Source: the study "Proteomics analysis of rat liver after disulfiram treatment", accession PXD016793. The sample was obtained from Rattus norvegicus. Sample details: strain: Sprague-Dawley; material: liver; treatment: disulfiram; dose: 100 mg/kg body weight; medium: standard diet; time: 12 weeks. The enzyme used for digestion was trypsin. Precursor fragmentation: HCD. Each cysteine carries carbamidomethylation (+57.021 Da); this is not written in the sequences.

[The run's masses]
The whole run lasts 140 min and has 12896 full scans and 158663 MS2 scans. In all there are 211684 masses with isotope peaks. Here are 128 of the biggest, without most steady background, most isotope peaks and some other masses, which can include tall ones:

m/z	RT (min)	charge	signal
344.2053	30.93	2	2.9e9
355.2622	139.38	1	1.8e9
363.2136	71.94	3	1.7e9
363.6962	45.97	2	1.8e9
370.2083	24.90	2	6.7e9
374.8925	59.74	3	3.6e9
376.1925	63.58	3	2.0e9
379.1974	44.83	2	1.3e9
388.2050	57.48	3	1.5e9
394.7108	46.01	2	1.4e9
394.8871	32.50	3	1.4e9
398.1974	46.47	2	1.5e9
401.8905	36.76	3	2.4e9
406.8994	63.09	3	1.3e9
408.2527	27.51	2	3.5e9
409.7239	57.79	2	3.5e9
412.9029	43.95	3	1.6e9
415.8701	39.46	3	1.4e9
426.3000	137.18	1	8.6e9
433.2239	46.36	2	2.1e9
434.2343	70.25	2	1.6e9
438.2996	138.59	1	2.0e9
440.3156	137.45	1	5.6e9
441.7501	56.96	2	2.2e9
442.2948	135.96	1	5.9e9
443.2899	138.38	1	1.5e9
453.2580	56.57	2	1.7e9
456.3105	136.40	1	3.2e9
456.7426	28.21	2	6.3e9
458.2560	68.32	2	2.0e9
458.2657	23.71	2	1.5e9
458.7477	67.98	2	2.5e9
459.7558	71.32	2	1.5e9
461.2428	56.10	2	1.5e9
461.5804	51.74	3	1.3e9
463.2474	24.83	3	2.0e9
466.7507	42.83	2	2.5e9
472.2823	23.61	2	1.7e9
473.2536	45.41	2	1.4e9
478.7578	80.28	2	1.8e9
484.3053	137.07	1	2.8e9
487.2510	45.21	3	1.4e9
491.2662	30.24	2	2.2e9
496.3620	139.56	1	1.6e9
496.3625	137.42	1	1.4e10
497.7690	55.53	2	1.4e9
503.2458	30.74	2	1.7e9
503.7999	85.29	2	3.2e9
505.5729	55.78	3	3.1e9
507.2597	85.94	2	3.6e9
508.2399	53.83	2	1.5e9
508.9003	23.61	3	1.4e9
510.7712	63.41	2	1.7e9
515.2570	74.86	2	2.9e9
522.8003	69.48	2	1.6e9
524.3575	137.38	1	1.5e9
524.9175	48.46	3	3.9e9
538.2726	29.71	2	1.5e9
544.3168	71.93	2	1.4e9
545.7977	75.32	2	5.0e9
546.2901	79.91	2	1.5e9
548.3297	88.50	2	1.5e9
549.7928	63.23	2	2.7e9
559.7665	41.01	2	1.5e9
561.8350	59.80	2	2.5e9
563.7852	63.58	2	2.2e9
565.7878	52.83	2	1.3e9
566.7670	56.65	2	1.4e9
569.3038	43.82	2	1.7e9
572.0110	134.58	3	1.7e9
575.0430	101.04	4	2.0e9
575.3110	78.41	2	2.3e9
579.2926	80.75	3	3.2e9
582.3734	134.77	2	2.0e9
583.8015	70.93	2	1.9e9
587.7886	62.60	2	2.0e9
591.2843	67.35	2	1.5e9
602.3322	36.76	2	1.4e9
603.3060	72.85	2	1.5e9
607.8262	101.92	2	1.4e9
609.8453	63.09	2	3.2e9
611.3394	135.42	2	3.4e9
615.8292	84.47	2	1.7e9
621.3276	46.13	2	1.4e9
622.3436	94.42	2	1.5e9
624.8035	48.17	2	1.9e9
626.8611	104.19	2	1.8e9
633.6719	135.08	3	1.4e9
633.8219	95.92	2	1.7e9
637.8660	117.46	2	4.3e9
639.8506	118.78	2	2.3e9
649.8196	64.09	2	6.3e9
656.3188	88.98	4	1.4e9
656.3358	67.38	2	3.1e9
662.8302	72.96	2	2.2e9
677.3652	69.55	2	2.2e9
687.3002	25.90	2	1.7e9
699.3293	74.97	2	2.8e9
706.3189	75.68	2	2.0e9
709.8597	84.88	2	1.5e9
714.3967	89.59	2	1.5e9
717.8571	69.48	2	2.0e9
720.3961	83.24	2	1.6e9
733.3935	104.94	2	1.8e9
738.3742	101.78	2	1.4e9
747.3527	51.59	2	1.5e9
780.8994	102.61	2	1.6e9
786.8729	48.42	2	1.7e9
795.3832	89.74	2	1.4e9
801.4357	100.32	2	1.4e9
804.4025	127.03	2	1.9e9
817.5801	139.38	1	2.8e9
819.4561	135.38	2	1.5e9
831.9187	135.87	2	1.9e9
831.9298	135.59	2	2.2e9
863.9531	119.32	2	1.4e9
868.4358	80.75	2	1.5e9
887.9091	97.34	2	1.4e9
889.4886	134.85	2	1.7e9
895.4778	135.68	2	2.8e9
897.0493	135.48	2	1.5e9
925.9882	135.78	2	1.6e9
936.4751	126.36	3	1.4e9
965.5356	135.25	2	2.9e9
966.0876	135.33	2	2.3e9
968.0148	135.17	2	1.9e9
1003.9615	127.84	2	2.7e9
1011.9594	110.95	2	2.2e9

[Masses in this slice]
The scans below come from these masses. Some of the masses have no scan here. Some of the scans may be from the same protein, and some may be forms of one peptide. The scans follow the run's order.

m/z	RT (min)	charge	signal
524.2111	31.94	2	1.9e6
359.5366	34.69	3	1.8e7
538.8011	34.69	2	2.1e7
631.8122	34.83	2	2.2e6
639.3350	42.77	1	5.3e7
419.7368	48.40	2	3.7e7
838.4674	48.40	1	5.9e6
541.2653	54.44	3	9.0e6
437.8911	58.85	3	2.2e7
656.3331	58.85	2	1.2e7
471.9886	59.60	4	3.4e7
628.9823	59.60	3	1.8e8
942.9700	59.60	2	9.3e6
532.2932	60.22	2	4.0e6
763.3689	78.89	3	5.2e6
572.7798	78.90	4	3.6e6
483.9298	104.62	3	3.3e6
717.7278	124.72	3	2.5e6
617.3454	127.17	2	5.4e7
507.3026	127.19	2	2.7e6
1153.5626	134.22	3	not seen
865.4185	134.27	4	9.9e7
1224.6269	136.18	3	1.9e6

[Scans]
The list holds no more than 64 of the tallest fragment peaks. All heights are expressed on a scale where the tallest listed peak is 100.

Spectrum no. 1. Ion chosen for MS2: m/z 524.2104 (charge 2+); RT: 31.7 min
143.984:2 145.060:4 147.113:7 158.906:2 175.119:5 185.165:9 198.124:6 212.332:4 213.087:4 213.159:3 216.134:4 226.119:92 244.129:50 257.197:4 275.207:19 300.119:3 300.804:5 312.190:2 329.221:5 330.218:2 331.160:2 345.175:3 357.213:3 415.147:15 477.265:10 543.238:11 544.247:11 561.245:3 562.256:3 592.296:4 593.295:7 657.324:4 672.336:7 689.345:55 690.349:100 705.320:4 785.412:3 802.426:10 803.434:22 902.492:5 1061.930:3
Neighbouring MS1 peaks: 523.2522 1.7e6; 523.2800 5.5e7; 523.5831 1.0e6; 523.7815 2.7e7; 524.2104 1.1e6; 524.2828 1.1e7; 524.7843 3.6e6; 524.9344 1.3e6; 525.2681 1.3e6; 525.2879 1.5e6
First choice: not identified
Seems to contain ions of: GSVLPDSDKK, 2+, precursor 523.28. Ions: 145.06 = b2, 147.11 = y1, 244.13 = b3, 275.21 = y2, 357.21 = b4, 477.27 = y4, 592.30 = y5, 689.35 = y6, 802.43 = y7

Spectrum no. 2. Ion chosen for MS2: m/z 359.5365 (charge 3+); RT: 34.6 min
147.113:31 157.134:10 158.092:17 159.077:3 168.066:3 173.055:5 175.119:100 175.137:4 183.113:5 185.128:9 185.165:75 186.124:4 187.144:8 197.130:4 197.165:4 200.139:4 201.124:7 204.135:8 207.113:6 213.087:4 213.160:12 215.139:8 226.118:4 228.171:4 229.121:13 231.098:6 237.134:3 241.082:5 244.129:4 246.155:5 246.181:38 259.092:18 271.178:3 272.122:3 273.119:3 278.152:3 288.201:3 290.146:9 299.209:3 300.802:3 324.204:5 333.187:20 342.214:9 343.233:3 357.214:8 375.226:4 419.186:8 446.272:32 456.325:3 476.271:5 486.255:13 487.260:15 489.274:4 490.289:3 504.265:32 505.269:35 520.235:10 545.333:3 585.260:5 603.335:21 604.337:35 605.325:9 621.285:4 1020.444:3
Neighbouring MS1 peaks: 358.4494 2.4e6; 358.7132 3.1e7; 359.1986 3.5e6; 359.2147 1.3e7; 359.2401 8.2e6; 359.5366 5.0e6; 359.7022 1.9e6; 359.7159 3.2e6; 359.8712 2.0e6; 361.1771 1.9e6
First choice: KTILTTEDR
Confidence: very high
Not ruled out: n/a
Source protein: Flavin-containing monooxygenase 5 (Fmo5, Q8K4C0)
Peak identities: 175.12 = y1 +R, 290.15 = y2 +D, 419.19 = y3 +E, 520.24 = y4 +T, 621.29 = y5 +T, 343.23 = b3 +KTI, 456.33 = b4 +L, 158.09 = y1-NH3, 273.12 = y2-NH3

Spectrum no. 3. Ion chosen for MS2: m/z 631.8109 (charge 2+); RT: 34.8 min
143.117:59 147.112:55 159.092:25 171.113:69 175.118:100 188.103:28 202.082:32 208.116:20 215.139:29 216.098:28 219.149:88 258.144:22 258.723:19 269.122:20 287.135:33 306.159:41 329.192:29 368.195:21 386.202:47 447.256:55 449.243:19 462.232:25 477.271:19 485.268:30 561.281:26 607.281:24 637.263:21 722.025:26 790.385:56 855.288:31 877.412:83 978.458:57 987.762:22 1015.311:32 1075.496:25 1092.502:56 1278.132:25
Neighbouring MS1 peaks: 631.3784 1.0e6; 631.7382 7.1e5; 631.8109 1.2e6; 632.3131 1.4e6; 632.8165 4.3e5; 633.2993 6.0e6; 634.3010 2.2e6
First choice: not identified

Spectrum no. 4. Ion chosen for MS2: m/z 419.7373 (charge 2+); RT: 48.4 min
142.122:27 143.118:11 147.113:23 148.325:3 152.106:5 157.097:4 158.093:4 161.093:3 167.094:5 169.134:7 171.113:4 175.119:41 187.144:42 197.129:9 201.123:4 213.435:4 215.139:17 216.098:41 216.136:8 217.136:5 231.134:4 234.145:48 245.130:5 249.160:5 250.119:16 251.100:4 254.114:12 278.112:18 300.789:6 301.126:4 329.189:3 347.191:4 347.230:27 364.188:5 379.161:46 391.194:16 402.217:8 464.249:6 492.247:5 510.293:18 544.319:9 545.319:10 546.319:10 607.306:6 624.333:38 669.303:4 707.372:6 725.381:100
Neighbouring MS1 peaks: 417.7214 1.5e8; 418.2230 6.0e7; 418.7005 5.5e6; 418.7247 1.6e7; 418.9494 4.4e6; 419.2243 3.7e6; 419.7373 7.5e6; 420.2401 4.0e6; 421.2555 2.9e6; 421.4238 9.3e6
First choice: ITNYLSK
Confidence: very high
Not ruled out: n/a
Source protein: Flavin-containing monooxygenase 5 (Fmo5, Q8K4C0)
Peak identities: 147.11 = y1 +K, 234.15 = y2 +S, 347.23 = y3 +L, 510.29 = y4 +Y, 624.33 = y5 +N, 725.38 = y6 +T, 215.14 = b2 +IT, 492.25 = b4 +NY, 216.14 = y2-H2O, 607.31 = y5-NH3, 707.37 = y6-H2O, 197.13 = b2-H2O, 187.14 = a2, 464.25 = a4, 201.12 = int. LS, 216.10 = int. TN, 250.12 = int. NY-CO, 278.11 = int. NY, 364.19 = int. YLS, 379.16 = int. TNY, 391.19 = int. NYL

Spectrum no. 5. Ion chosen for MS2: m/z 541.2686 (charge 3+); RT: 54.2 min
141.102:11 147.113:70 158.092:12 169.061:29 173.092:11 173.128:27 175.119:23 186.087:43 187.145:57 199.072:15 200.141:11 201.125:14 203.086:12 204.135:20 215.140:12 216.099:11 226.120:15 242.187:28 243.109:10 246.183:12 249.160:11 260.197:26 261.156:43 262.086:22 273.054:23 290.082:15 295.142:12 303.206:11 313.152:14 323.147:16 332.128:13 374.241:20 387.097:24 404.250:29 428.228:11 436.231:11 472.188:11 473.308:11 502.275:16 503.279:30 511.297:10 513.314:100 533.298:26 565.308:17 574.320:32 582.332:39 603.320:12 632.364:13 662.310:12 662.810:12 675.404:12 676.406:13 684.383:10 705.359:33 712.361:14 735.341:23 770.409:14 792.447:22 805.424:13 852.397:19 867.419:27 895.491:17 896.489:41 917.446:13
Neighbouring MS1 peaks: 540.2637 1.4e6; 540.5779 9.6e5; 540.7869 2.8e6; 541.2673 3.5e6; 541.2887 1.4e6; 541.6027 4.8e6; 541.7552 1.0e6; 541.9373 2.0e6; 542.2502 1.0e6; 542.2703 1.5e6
First choice: KLPSQSEM[Oxidation]MAEINK
Confidence: very high
Not ruled out: n/a
Source protein: Flavin-containing monooxygenase 5 (Fmo5, Q8K4C0)
Peak identities: 147.11 = y1 +K, 261.16 = y2 +N, 374.24 = y3 +I, 503.28 = y4 +E, 574.32 = y5 +A, 705.36 = y6 +M, 852.40 = y7 +M[Oxidation], 242.19 = b2 +KL, 770.41 = b7, 917.45 = b8 +M[Oxidation], 295.14 = int. PSQ-H2O, 313.15 = int. PSQ, 332.13 = int. MAE

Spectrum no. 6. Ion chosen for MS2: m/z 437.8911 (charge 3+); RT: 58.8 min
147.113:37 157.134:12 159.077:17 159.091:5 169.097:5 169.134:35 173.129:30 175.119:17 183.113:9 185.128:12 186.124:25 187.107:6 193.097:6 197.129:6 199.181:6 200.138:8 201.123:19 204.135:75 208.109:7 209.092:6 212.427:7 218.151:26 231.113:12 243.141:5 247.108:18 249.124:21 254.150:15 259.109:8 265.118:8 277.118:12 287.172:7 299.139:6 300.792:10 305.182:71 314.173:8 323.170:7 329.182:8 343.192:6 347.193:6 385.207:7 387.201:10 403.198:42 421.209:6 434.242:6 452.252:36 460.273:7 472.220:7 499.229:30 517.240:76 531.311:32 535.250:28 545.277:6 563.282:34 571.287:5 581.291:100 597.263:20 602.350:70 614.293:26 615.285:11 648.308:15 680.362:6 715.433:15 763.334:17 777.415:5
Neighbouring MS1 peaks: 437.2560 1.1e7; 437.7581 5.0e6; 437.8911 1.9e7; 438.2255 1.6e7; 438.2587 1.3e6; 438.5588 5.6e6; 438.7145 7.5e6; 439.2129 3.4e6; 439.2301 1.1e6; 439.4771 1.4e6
First choice: EYKNPVEFTGK
Confidence: very high
Not ruled out: n/a
Source protein: Flavin-containing monooxygenase 5 (Fmo5, Q8K4C0)
Peak identities: 147.11 = y1 +K, 204.14 = y2 +G, 305.18 = y3 +T, 452.25 = y4 +F, 581.29 = y5 +E, 680.36 = y6 +V, 777.42 = y7 +P, 421.21 = b3 +EYK, 535.25 = b4 +N, 186.12 = y2-H2O, 187.11 = y2-NH3, 287.17 = y3-H2O, 434.24 = y4-H2O, 563.28 = y5-H2O, 403.20 = b3-H2O, 517.24 = b4-H2O, 614.29 = b5-H2O, 615.29 = b5-NH3, 265.12 = a2, 159.08 = int. TG, 169.13 = int. PV-CO, 197.13 = int. PV, 231.11 = int. FT-H2O, 249.12 = int. FT, 259.11 = int. EF-H2O, 277.12 = int. EF

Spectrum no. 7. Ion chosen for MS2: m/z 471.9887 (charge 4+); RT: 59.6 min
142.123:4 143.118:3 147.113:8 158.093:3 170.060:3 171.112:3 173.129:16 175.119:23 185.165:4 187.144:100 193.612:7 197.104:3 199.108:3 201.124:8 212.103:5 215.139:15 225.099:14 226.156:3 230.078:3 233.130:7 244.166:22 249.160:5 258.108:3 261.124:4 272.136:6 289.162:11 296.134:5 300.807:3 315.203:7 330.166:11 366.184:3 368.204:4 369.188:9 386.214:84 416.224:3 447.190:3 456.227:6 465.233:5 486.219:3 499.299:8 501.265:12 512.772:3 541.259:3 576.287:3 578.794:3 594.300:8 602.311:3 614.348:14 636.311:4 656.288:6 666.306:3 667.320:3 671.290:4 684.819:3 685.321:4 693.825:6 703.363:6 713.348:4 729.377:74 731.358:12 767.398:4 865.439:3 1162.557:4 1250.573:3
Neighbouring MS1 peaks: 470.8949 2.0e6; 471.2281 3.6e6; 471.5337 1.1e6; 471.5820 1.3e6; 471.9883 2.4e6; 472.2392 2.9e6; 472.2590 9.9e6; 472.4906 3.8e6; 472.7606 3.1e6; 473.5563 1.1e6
First choice: HSALGQHPTINDDLPNR
Confidence: very high
Not ruled out: n/a
Source protein: Flavin-containing monooxygenase 5 (Fmo5, Q8K4C0)
Peak identities: 175.12 = y1 +R, 289.16 = y2 +N, 386.21 = y3 +P, 193.61 = y3(2+), 499.30 = y4 +L, 225.10 = b2 +HS, 296.13 = b3 +A, 594.30 = b6 +LGQ, 731.36 = b7 +H, 366.18 = b7(2+), 465.23 = b9(2+) +PT, 578.79 = b11(2+) +IN, 636.31 = b12(2+) +D, 693.83 = b13(2+) +D, 158.09 = y1-NH3, 272.14 = y2-NH3, 368.20 = y3-H2O, 369.19 = y3-NH3, 865.44 = y16-H2O(2+), 576.29 = b6-H2O, 713.35 = b7-H2O, 456.23 = b9-H2O(2+), 512.77 = b10-H2O(2+), 684.82 = b13-H2O(2+), 197.10 = a2, 703.36 = a7, 541.26 = int. PTIND, 656.29 = int. PTINDD, 685.32 = b13-H2O(2+) M+1

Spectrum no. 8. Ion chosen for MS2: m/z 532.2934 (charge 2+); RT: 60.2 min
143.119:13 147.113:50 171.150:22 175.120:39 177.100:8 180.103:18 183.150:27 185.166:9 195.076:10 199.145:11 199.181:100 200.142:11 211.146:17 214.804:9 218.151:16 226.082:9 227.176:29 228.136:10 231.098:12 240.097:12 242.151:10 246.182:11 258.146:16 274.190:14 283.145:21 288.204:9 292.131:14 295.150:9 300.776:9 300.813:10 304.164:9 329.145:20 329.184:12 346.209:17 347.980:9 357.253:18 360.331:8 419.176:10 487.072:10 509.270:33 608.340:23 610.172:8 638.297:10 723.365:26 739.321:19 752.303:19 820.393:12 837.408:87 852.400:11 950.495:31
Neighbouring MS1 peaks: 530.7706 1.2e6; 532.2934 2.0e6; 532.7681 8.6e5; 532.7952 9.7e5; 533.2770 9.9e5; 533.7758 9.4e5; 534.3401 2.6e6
First choice: ILNDVYQAK
Confidence: very high
Not ruled out: n/a
Source protein: Peroxisomal carnitine O-octanoyltransferase (Crot, P11466)
Peak identities: 147.11 = y1 +K, 218.15 = y2 +A, 346.21 = y3 +Q, 509.27 = y4 +Y, 608.34 = y5 +V, 723.37 = y6 +D, 837.41 = y7 +N, 950.50 = y8 +L, 227.18 = b2 +IL, 329.18 = y3-NH3, 820.39 = y7-NH3, 199.18 = a2, 228.14 = int. LN, 292.13 = int. YQ, 329.15 = int. NDV

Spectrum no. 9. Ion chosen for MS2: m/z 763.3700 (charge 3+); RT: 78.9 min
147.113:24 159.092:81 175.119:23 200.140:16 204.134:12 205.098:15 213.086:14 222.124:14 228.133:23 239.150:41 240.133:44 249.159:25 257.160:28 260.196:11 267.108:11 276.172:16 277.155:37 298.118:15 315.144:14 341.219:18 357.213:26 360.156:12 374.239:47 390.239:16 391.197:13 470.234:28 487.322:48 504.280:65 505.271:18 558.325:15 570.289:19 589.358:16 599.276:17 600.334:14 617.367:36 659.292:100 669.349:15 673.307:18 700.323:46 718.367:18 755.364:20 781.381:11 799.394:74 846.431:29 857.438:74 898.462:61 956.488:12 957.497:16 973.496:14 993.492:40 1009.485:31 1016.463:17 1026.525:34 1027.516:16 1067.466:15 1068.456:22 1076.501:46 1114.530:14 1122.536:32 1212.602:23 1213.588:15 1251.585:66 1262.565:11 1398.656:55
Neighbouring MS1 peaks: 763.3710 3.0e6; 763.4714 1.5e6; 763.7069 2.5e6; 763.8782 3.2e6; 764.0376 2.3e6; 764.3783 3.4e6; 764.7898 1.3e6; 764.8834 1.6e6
First choice: KQPDFSTSGQWQVVTEHEGK
Confidence: very high
Not ruled out: n/a
Source protein: Flavin-containing monooxygenase 5 (Fmo5, Q8K4C0)
Peak identities: 147.11 = y1 +K, 204.13 = y2 +G, 470.23 = y4 +HE, 599.28 = y5 +E, 700.32 = y6 +T, 799.39 = y7 +V, 898.46 = y8 +V, 1026.53 = y9 +Q, 1212.60 = y10 +W, 1016.46 = y18(2+), 257.16 = b2 +KQ, 1076.50 = b10, 1262.57 = b11 +W, 781.38 = y7-H2O, 391.20 = y7-H2O(2+), 1009.49 = y9-NH3, 239.15 = b2-H2O, 240.13 = b2-NH3, 360.16 = int. PDF, 159.09 = Imm-W
Likely also present: KFEEFQEELTAR, 2+, precursor 763.88. Ions: 175.12 = y1, 276.17 = b2, 718.37 = y6, 846.43 = y7, 993.49 = y8, 1067.47 = b8, 1122.54 = y9, 1251.59 = y10, 1398.66 = y11

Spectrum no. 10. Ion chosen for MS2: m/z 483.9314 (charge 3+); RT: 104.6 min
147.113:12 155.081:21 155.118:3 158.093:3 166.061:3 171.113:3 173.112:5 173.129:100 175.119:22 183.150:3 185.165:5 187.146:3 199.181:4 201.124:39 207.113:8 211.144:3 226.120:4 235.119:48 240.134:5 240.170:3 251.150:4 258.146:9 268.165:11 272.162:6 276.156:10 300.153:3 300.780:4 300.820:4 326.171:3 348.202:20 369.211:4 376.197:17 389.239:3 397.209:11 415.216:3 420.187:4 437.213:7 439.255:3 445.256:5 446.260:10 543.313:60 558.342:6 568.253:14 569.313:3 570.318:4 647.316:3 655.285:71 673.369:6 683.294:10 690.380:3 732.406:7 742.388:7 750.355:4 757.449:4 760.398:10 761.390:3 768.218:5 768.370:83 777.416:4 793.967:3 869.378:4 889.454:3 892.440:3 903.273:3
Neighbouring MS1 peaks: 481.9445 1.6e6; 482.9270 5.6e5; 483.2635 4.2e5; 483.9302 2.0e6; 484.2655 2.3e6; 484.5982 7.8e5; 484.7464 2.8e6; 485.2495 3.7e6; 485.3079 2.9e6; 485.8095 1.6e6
First choice: PHLPLDSFPGIEK
Confidence: very high
Not ruled out: n/a
Source protein: Flavin-containing monooxygenase 5 (Fmo5, Q8K4C0)
Peak identities: 147.11 = y1 +K, 276.16 = y2 +E, 389.24 = y3 +I, 446.26 = y4 +G, 543.31 = y5 +P, 272.16 = y5(2+), 690.38 = y6 +F, 777.42 = y7 +S, 892.44 = y8 +D, 235.12 = b2 +PH, 348.20 = b3 +L, 445.26 = b4 +P, 558.34 = b5 +L, 673.37 = b6 +D, 760.40 = b7 +S, 258.15 = y2-H2O, 742.39 = b7-H2O, 889.45 = b8-H2O, 732.41 = a7, 268.17 = int. PGI, 300.15 = int. GIE, 326.17 = int. PLD, 397.21 = int. PGIE, 439.26 = int. LPLD

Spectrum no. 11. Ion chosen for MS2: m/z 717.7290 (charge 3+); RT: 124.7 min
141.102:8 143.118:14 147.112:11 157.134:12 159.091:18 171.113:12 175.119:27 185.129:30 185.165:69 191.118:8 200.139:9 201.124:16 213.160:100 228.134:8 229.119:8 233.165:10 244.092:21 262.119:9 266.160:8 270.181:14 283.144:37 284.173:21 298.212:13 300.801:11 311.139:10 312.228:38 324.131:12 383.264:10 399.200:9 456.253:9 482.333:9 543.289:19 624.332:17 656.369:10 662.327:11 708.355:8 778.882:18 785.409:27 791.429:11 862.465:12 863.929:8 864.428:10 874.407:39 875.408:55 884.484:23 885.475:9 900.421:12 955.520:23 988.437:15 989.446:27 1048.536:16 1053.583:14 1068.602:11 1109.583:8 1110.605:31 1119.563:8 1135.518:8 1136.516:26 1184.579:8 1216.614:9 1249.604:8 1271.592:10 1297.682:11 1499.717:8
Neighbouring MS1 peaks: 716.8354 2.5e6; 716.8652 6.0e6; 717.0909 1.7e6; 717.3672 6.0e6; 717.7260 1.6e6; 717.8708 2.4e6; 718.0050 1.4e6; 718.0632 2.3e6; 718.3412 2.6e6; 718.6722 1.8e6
First choice: VIVIGIGN[Deamidated]SGGDLAVEISHTAK
Confidence: high
Not ruled out: n/a
Source protein: Flavin-containing monooxygenase 5 (Fmo5, Q8K4C0)
Peak identities: 147.11 = y1 +K, 456.25 = y4 +HTA, 543.29 = y5 +S, 656.37 = y6 +I, 785.41 = y7 +E, 884.48 = y8 +V, 955.52 = y9 +A, 1068.60 = y10 +L, 1297.68 = y13 +GGD, 1499.72 = y15 +N[Deamidated]S, 778.88 = y16(2+) +G, 863.93 = y18(2+) +GI, 213.16 = b2 +VI, 312.23 = b3 +V, 482.33 = b5 +IG, 200.14 = y2-H2O, 201.12 = y2-NH3, 185.17 = a2, 228.13 = int. GIG, 270.18 = int. VIG, 383.26 = int. IVIG, 864.43 = y18(2+) M+1

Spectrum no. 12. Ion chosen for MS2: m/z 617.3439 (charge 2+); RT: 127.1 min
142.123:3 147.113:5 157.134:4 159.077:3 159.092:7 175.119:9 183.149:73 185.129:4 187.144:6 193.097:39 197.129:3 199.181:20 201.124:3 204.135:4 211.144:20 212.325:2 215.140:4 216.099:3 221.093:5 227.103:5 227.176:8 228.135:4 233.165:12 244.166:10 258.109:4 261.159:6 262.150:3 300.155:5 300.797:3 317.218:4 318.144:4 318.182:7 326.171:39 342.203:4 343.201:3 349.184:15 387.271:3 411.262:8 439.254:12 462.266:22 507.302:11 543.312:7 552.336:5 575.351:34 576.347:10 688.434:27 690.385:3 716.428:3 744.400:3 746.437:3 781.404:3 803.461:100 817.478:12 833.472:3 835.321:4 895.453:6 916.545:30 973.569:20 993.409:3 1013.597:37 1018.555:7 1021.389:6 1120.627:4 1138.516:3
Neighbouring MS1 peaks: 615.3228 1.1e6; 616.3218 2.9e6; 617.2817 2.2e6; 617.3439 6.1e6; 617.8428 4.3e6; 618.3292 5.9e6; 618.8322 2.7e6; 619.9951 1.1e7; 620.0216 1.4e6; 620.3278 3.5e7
First choice: GYPIDILLSSR
Confidence: very high
Not ruled out: n/a
Source protein: Flavin-containing monooxygenase 5 (Fmo5, Q8K4C0)
Peak identities: 175.12 = y1 +R, 262.15 = y2 +S, 349.18 = y3 +S, 462.27 = y4 +L, 575.35 = y5 +L, 688.43 = y6 +I, 803.46 = y7 +D, 916.55 = y8 +I, 1013.60 = y9 +P, 507.30 = y9(2+), 221.09 = b2 +GY, 318.14 = b3 +P, 193.10 = a2, 183.15 = int. PI-CO, 199.18 = int. IL-CO, 201.12 = int. LS, 211.14 = int. PI, 227.18 = int. IL, 326.17 = int. PID, 342.20 = int. IDI, 439.25 = int. PIDI, 552.34 = int. PIDIL

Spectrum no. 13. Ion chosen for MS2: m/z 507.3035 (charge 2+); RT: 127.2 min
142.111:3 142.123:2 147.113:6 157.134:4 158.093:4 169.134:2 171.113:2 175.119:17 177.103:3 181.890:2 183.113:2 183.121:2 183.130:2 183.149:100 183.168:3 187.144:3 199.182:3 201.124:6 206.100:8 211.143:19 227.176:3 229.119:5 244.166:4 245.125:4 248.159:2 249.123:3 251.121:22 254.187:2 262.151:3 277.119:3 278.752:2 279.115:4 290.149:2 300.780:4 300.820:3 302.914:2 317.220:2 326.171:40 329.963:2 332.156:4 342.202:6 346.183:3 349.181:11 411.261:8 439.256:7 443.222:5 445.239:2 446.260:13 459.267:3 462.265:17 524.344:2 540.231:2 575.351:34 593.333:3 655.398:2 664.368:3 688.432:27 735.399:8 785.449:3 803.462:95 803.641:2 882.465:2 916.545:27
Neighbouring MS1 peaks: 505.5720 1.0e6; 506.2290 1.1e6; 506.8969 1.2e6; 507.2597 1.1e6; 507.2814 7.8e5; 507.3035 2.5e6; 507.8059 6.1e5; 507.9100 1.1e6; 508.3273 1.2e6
Compared with scan 12, the neutral mass is about 220.08 Da lighter. The two peak together, so the shorter may have broken off the longer in the ion source. Recurring here: that scan's y1, y2, y3, y4, y5, y6, y7 and y8.
First choice: PIDILLSSR
Confidence: very high
Not ruled out: n/a
Source protein: Flavin-containing monooxygenase 5 (Fmo5, Q8K4C0)
Peak identities: 175.12 = y1 +R, 262.15 = y2 +S, 349.18 = y3 +S, 462.27 = y4 +L, 575.35 = y5 +L, 688.43 = y6 +I, 803.46 = y7 +D, 916.55 = y8 +I, 211.14 = b2 +PI, 326.17 = b3 +D, 439.26 = b4 +I, 158.09 = y1-NH3, 245.13 = y2-NH3, 332.16 = y3-NH3, 445.24 = y4-NH3, 785.45 = y7-H2O, 183.15 = a2, 411.26 = a4, 183.11 = int. LS-H2O, 199.18 = int. IL-CO, 201.12 = int. LS, 227.18 = int. IL, 229.12 = int. ID, 342.20 = int. IDI

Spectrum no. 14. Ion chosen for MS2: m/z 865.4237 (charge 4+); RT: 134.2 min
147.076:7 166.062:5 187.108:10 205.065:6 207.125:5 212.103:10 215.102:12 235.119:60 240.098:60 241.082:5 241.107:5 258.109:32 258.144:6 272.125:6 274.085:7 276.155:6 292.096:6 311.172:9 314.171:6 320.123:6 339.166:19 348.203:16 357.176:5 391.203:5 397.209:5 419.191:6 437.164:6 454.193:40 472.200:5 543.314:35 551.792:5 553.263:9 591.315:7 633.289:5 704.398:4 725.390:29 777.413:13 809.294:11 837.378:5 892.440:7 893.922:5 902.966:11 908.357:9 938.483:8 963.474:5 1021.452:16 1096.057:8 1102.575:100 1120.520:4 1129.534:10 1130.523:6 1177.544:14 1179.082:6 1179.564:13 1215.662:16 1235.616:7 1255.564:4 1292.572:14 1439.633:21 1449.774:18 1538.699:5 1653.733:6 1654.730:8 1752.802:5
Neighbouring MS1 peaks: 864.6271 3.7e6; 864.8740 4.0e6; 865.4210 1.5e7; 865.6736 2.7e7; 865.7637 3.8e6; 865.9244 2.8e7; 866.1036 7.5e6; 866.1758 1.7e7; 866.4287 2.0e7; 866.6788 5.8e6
Against scan 10, this peptide measures about 2008.89 Da heavier. The peaks in common include scan 10's y2, y5, y7 and y8.
First choice: EQVDVFDGVLVCTGHHTDPHLPLDSFPGIEK
Confidence: high
Not ruled out: n/a
Source protein: Flavin-containing monooxygenase 5 (Fmo5, Q8K4C0) (or a close relative)
Peak identities: 276.16 = y2 +EK, 543.31 = y5 +PGI, 777.41 = y7 +SF, 892.44 = y8 +D, 1102.58 = y10 +PL, 551.79 = y10(2+), 1215.66 = y11 +L, 1449.77 = y13 +PH, 725.39 = y13(2+), 1129.53 = y20(2+), 1235.62 = y22(2+) +LV, 963.47 = y26(3+), 258.11 = b2 +EQ, 357.18 = b3 +V, 472.20 = b4 +D, 258.14 = y2-H2O, 240.10 = b2-H2O, 241.08 = b2-NH3, 339.17 = b3-H2O, 454.19 = b4-H2O, 553.26 = b5-H2O, 187.11 = int. VD-CO, 207.13 = int. PH-CO, 215.10 = int. VD, 235.12 = int. PH, 272.13 = int. DGV, 314.17 = int. VDV, 320.12 = int. FDG, 348.20 = int. PHL, 397.21 = int. PGIE, 419.19 = int. VFDG

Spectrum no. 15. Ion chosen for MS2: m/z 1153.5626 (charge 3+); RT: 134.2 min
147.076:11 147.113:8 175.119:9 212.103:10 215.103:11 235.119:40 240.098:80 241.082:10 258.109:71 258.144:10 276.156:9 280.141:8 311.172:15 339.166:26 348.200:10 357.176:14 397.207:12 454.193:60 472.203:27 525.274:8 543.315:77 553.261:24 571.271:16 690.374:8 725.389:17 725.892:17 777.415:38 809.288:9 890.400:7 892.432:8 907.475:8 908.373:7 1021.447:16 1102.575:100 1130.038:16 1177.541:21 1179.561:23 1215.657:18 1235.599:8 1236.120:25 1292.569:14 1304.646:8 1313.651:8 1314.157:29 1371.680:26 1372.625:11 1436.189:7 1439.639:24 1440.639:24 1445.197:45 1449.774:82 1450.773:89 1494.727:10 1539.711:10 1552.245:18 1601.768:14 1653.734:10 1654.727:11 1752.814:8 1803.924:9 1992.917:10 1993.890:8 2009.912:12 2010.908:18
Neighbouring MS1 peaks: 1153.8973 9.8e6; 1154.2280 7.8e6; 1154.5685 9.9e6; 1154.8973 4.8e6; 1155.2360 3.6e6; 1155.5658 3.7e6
The same neutral mass as scan 14, at another charge and at about the same time. Recurring here: that scan's y5, y7, y8, y10, y11, y13, y13(2+) and y22(2+).
First choice: EQVDVFDGVLVCTGHHTDPHLPLDSFPGIEK
Confidence: very high
Not ruled out: n/a
Source protein: Flavin-containing monooxygenase 5 (Fmo5, Q8K4C0) (or a close relative)
Peak identities: 147.11 = y1 +K, 276.16 = y2 +E, 543.32 = y5 +PGI, 690.37 = y6 +F, 777.42 = y7 +S, 892.43 = y8 +D, 1102.58 = y10 +PL, 1215.66 = y11 +L, 1449.77 = y13 +PH, 725.39 = y13(2+), 1235.60 = y22(2+), 1313.65 = y24(2+) +GV, 258.11 = b2 +EQ, 357.18 = b3 +V, 472.20 = b4 +D, 571.27 = b5 +V, 890.40 = b8 +FDG, 2009.91 = b18, 258.14 = y2-H2O, 1304.65 = y24-H2O(2+), 1436.19 = y26-NH3(2+), 240.10 = b2-H2O, 241.08 = b2-NH3, 339.17 = b3-H2O, 454.19 = b4-H2O, 553.26 = b5-H2O, 215.10 = int. VD, 235.12 = int. PH, 348.20 = int. PHL, 397.21 = int. PGIE, 725.89 = y13(2+) M+1, 1450.77 = y13 M+1, 2010.91 = b18 M+1

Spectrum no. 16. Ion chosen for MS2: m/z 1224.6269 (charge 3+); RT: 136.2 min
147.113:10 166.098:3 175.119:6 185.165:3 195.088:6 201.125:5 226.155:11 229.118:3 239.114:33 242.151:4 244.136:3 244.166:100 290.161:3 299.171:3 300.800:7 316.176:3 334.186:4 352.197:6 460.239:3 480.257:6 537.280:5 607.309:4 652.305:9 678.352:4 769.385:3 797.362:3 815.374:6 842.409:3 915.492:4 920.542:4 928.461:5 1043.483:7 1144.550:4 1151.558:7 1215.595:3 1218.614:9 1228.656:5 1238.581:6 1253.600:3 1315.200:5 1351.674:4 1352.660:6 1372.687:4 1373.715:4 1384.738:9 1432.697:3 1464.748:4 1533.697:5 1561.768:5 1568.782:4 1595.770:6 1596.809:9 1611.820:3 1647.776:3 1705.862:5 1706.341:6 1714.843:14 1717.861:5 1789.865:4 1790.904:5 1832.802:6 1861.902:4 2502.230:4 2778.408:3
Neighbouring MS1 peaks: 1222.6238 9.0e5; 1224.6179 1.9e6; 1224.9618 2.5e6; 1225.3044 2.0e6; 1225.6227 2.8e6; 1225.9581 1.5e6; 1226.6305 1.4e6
First choice: HTIQGDYIDTMEEIADLVGVRPNLLSLAFTDPK
Confidence: high
Not ruled out: n/a
Source protein: Flavin-containing monooxygenase 5 (Fmo5, Q8K4C0)
Peak identities: 147.11 = y1 +K, 244.17 = y2 +P, 460.24 = y4 +TD, 607.31 = y5 +F, 678.35 = y6 +A, 920.54 = y17(2+), 1315.20 = y24(2+), 1596.81 = y29(2+), 239.11 = b2 +HT, 352.20 = b3 +I, 480.26 = b4 +Q, 537.28 = b5 +G, 652.31 = b6 +D, 815.37 = b7 +Y, 928.46 = b8 +I, 1043.48 = b9 +D, 1144.55 = b10 +T, 1832.80 = b16, 1714.84 = b31(2+), 226.16 = y2-H2O, 334.19 = b3-H2O, 797.36 = b7-H2O, 1432.70 = b26-NH3(2+), 1705.86 = b31-H2O(2+), 1706.34 = b31-NH3(2+), 1218.61 = p-H2O(3+), 201.13 = int. LS, 229.12 = int. ID, 242.15 = int. IQ, 299.17 = int. IQG

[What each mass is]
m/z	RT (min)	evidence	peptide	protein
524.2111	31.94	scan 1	unknown	-
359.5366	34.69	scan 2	KTILTTEDR	Fmo5
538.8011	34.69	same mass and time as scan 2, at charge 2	KTILTTEDR	Fmo5
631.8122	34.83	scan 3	unknown	-
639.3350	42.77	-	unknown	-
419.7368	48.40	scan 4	ITNYLSK	Fmo5
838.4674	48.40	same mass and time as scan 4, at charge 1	ITNYLSK	Fmo5
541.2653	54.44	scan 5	KLPSQSEM[Oxidation]MAEINK	Fmo5
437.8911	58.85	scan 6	EYKNPVEFTGK	Fmo5
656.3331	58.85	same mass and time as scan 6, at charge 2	EYKNPVEFTGK	Fmo5
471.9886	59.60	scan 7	HSALGQHPTINDDLPNR	Fmo5
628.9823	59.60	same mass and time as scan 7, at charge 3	HSALGQHPTINDDLPNR	Fmo5
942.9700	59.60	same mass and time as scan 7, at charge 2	HSALGQHPTINDDLPNR	Fmo5
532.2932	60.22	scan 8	ILNDVYQAK	Crot
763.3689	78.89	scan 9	KQPDFSTSGQWQVVTEHEGK	Fmo5
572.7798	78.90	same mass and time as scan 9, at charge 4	KQPDFSTSGQWQVVTEHEGK	Fmo5
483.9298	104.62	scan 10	PHLPLDSFPGIEK	Fmo5
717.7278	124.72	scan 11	VIVIGIGN[Deamidated]SGGDLAVEISHTAK	Fmo5
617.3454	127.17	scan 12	GYPIDILLSSR	Fmo5
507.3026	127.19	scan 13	PIDILLSSR	Fmo5
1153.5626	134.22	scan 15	EQVDVFDGVLVCTGHHTDPHLPLDSFPGIEK	Fmo5 (or a close relative)
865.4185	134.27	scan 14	EQVDVFDGVLVCTGHHTDPHLPLDSFPGIEK	Fmo5 (or a close relative)
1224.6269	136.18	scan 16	HTIQGDYIDTMEEIADLVGVRPNLLSLAFTDPK	Fmo5

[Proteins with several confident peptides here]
- Scans 2, 4, 5, 6, 7, 9, 10, 11, 12, 13, 14, 15 and 16: 12 peptides of Flavin-containing monooxygenase 5 (Fmo5, Q8K4C0). These scans cover residues 116-166, 176-186, 188-209, 229-246, 276-292, 398-411, 426-458 and 486-494 of its 533 residues. 1 of the peptides could also come from a close relative.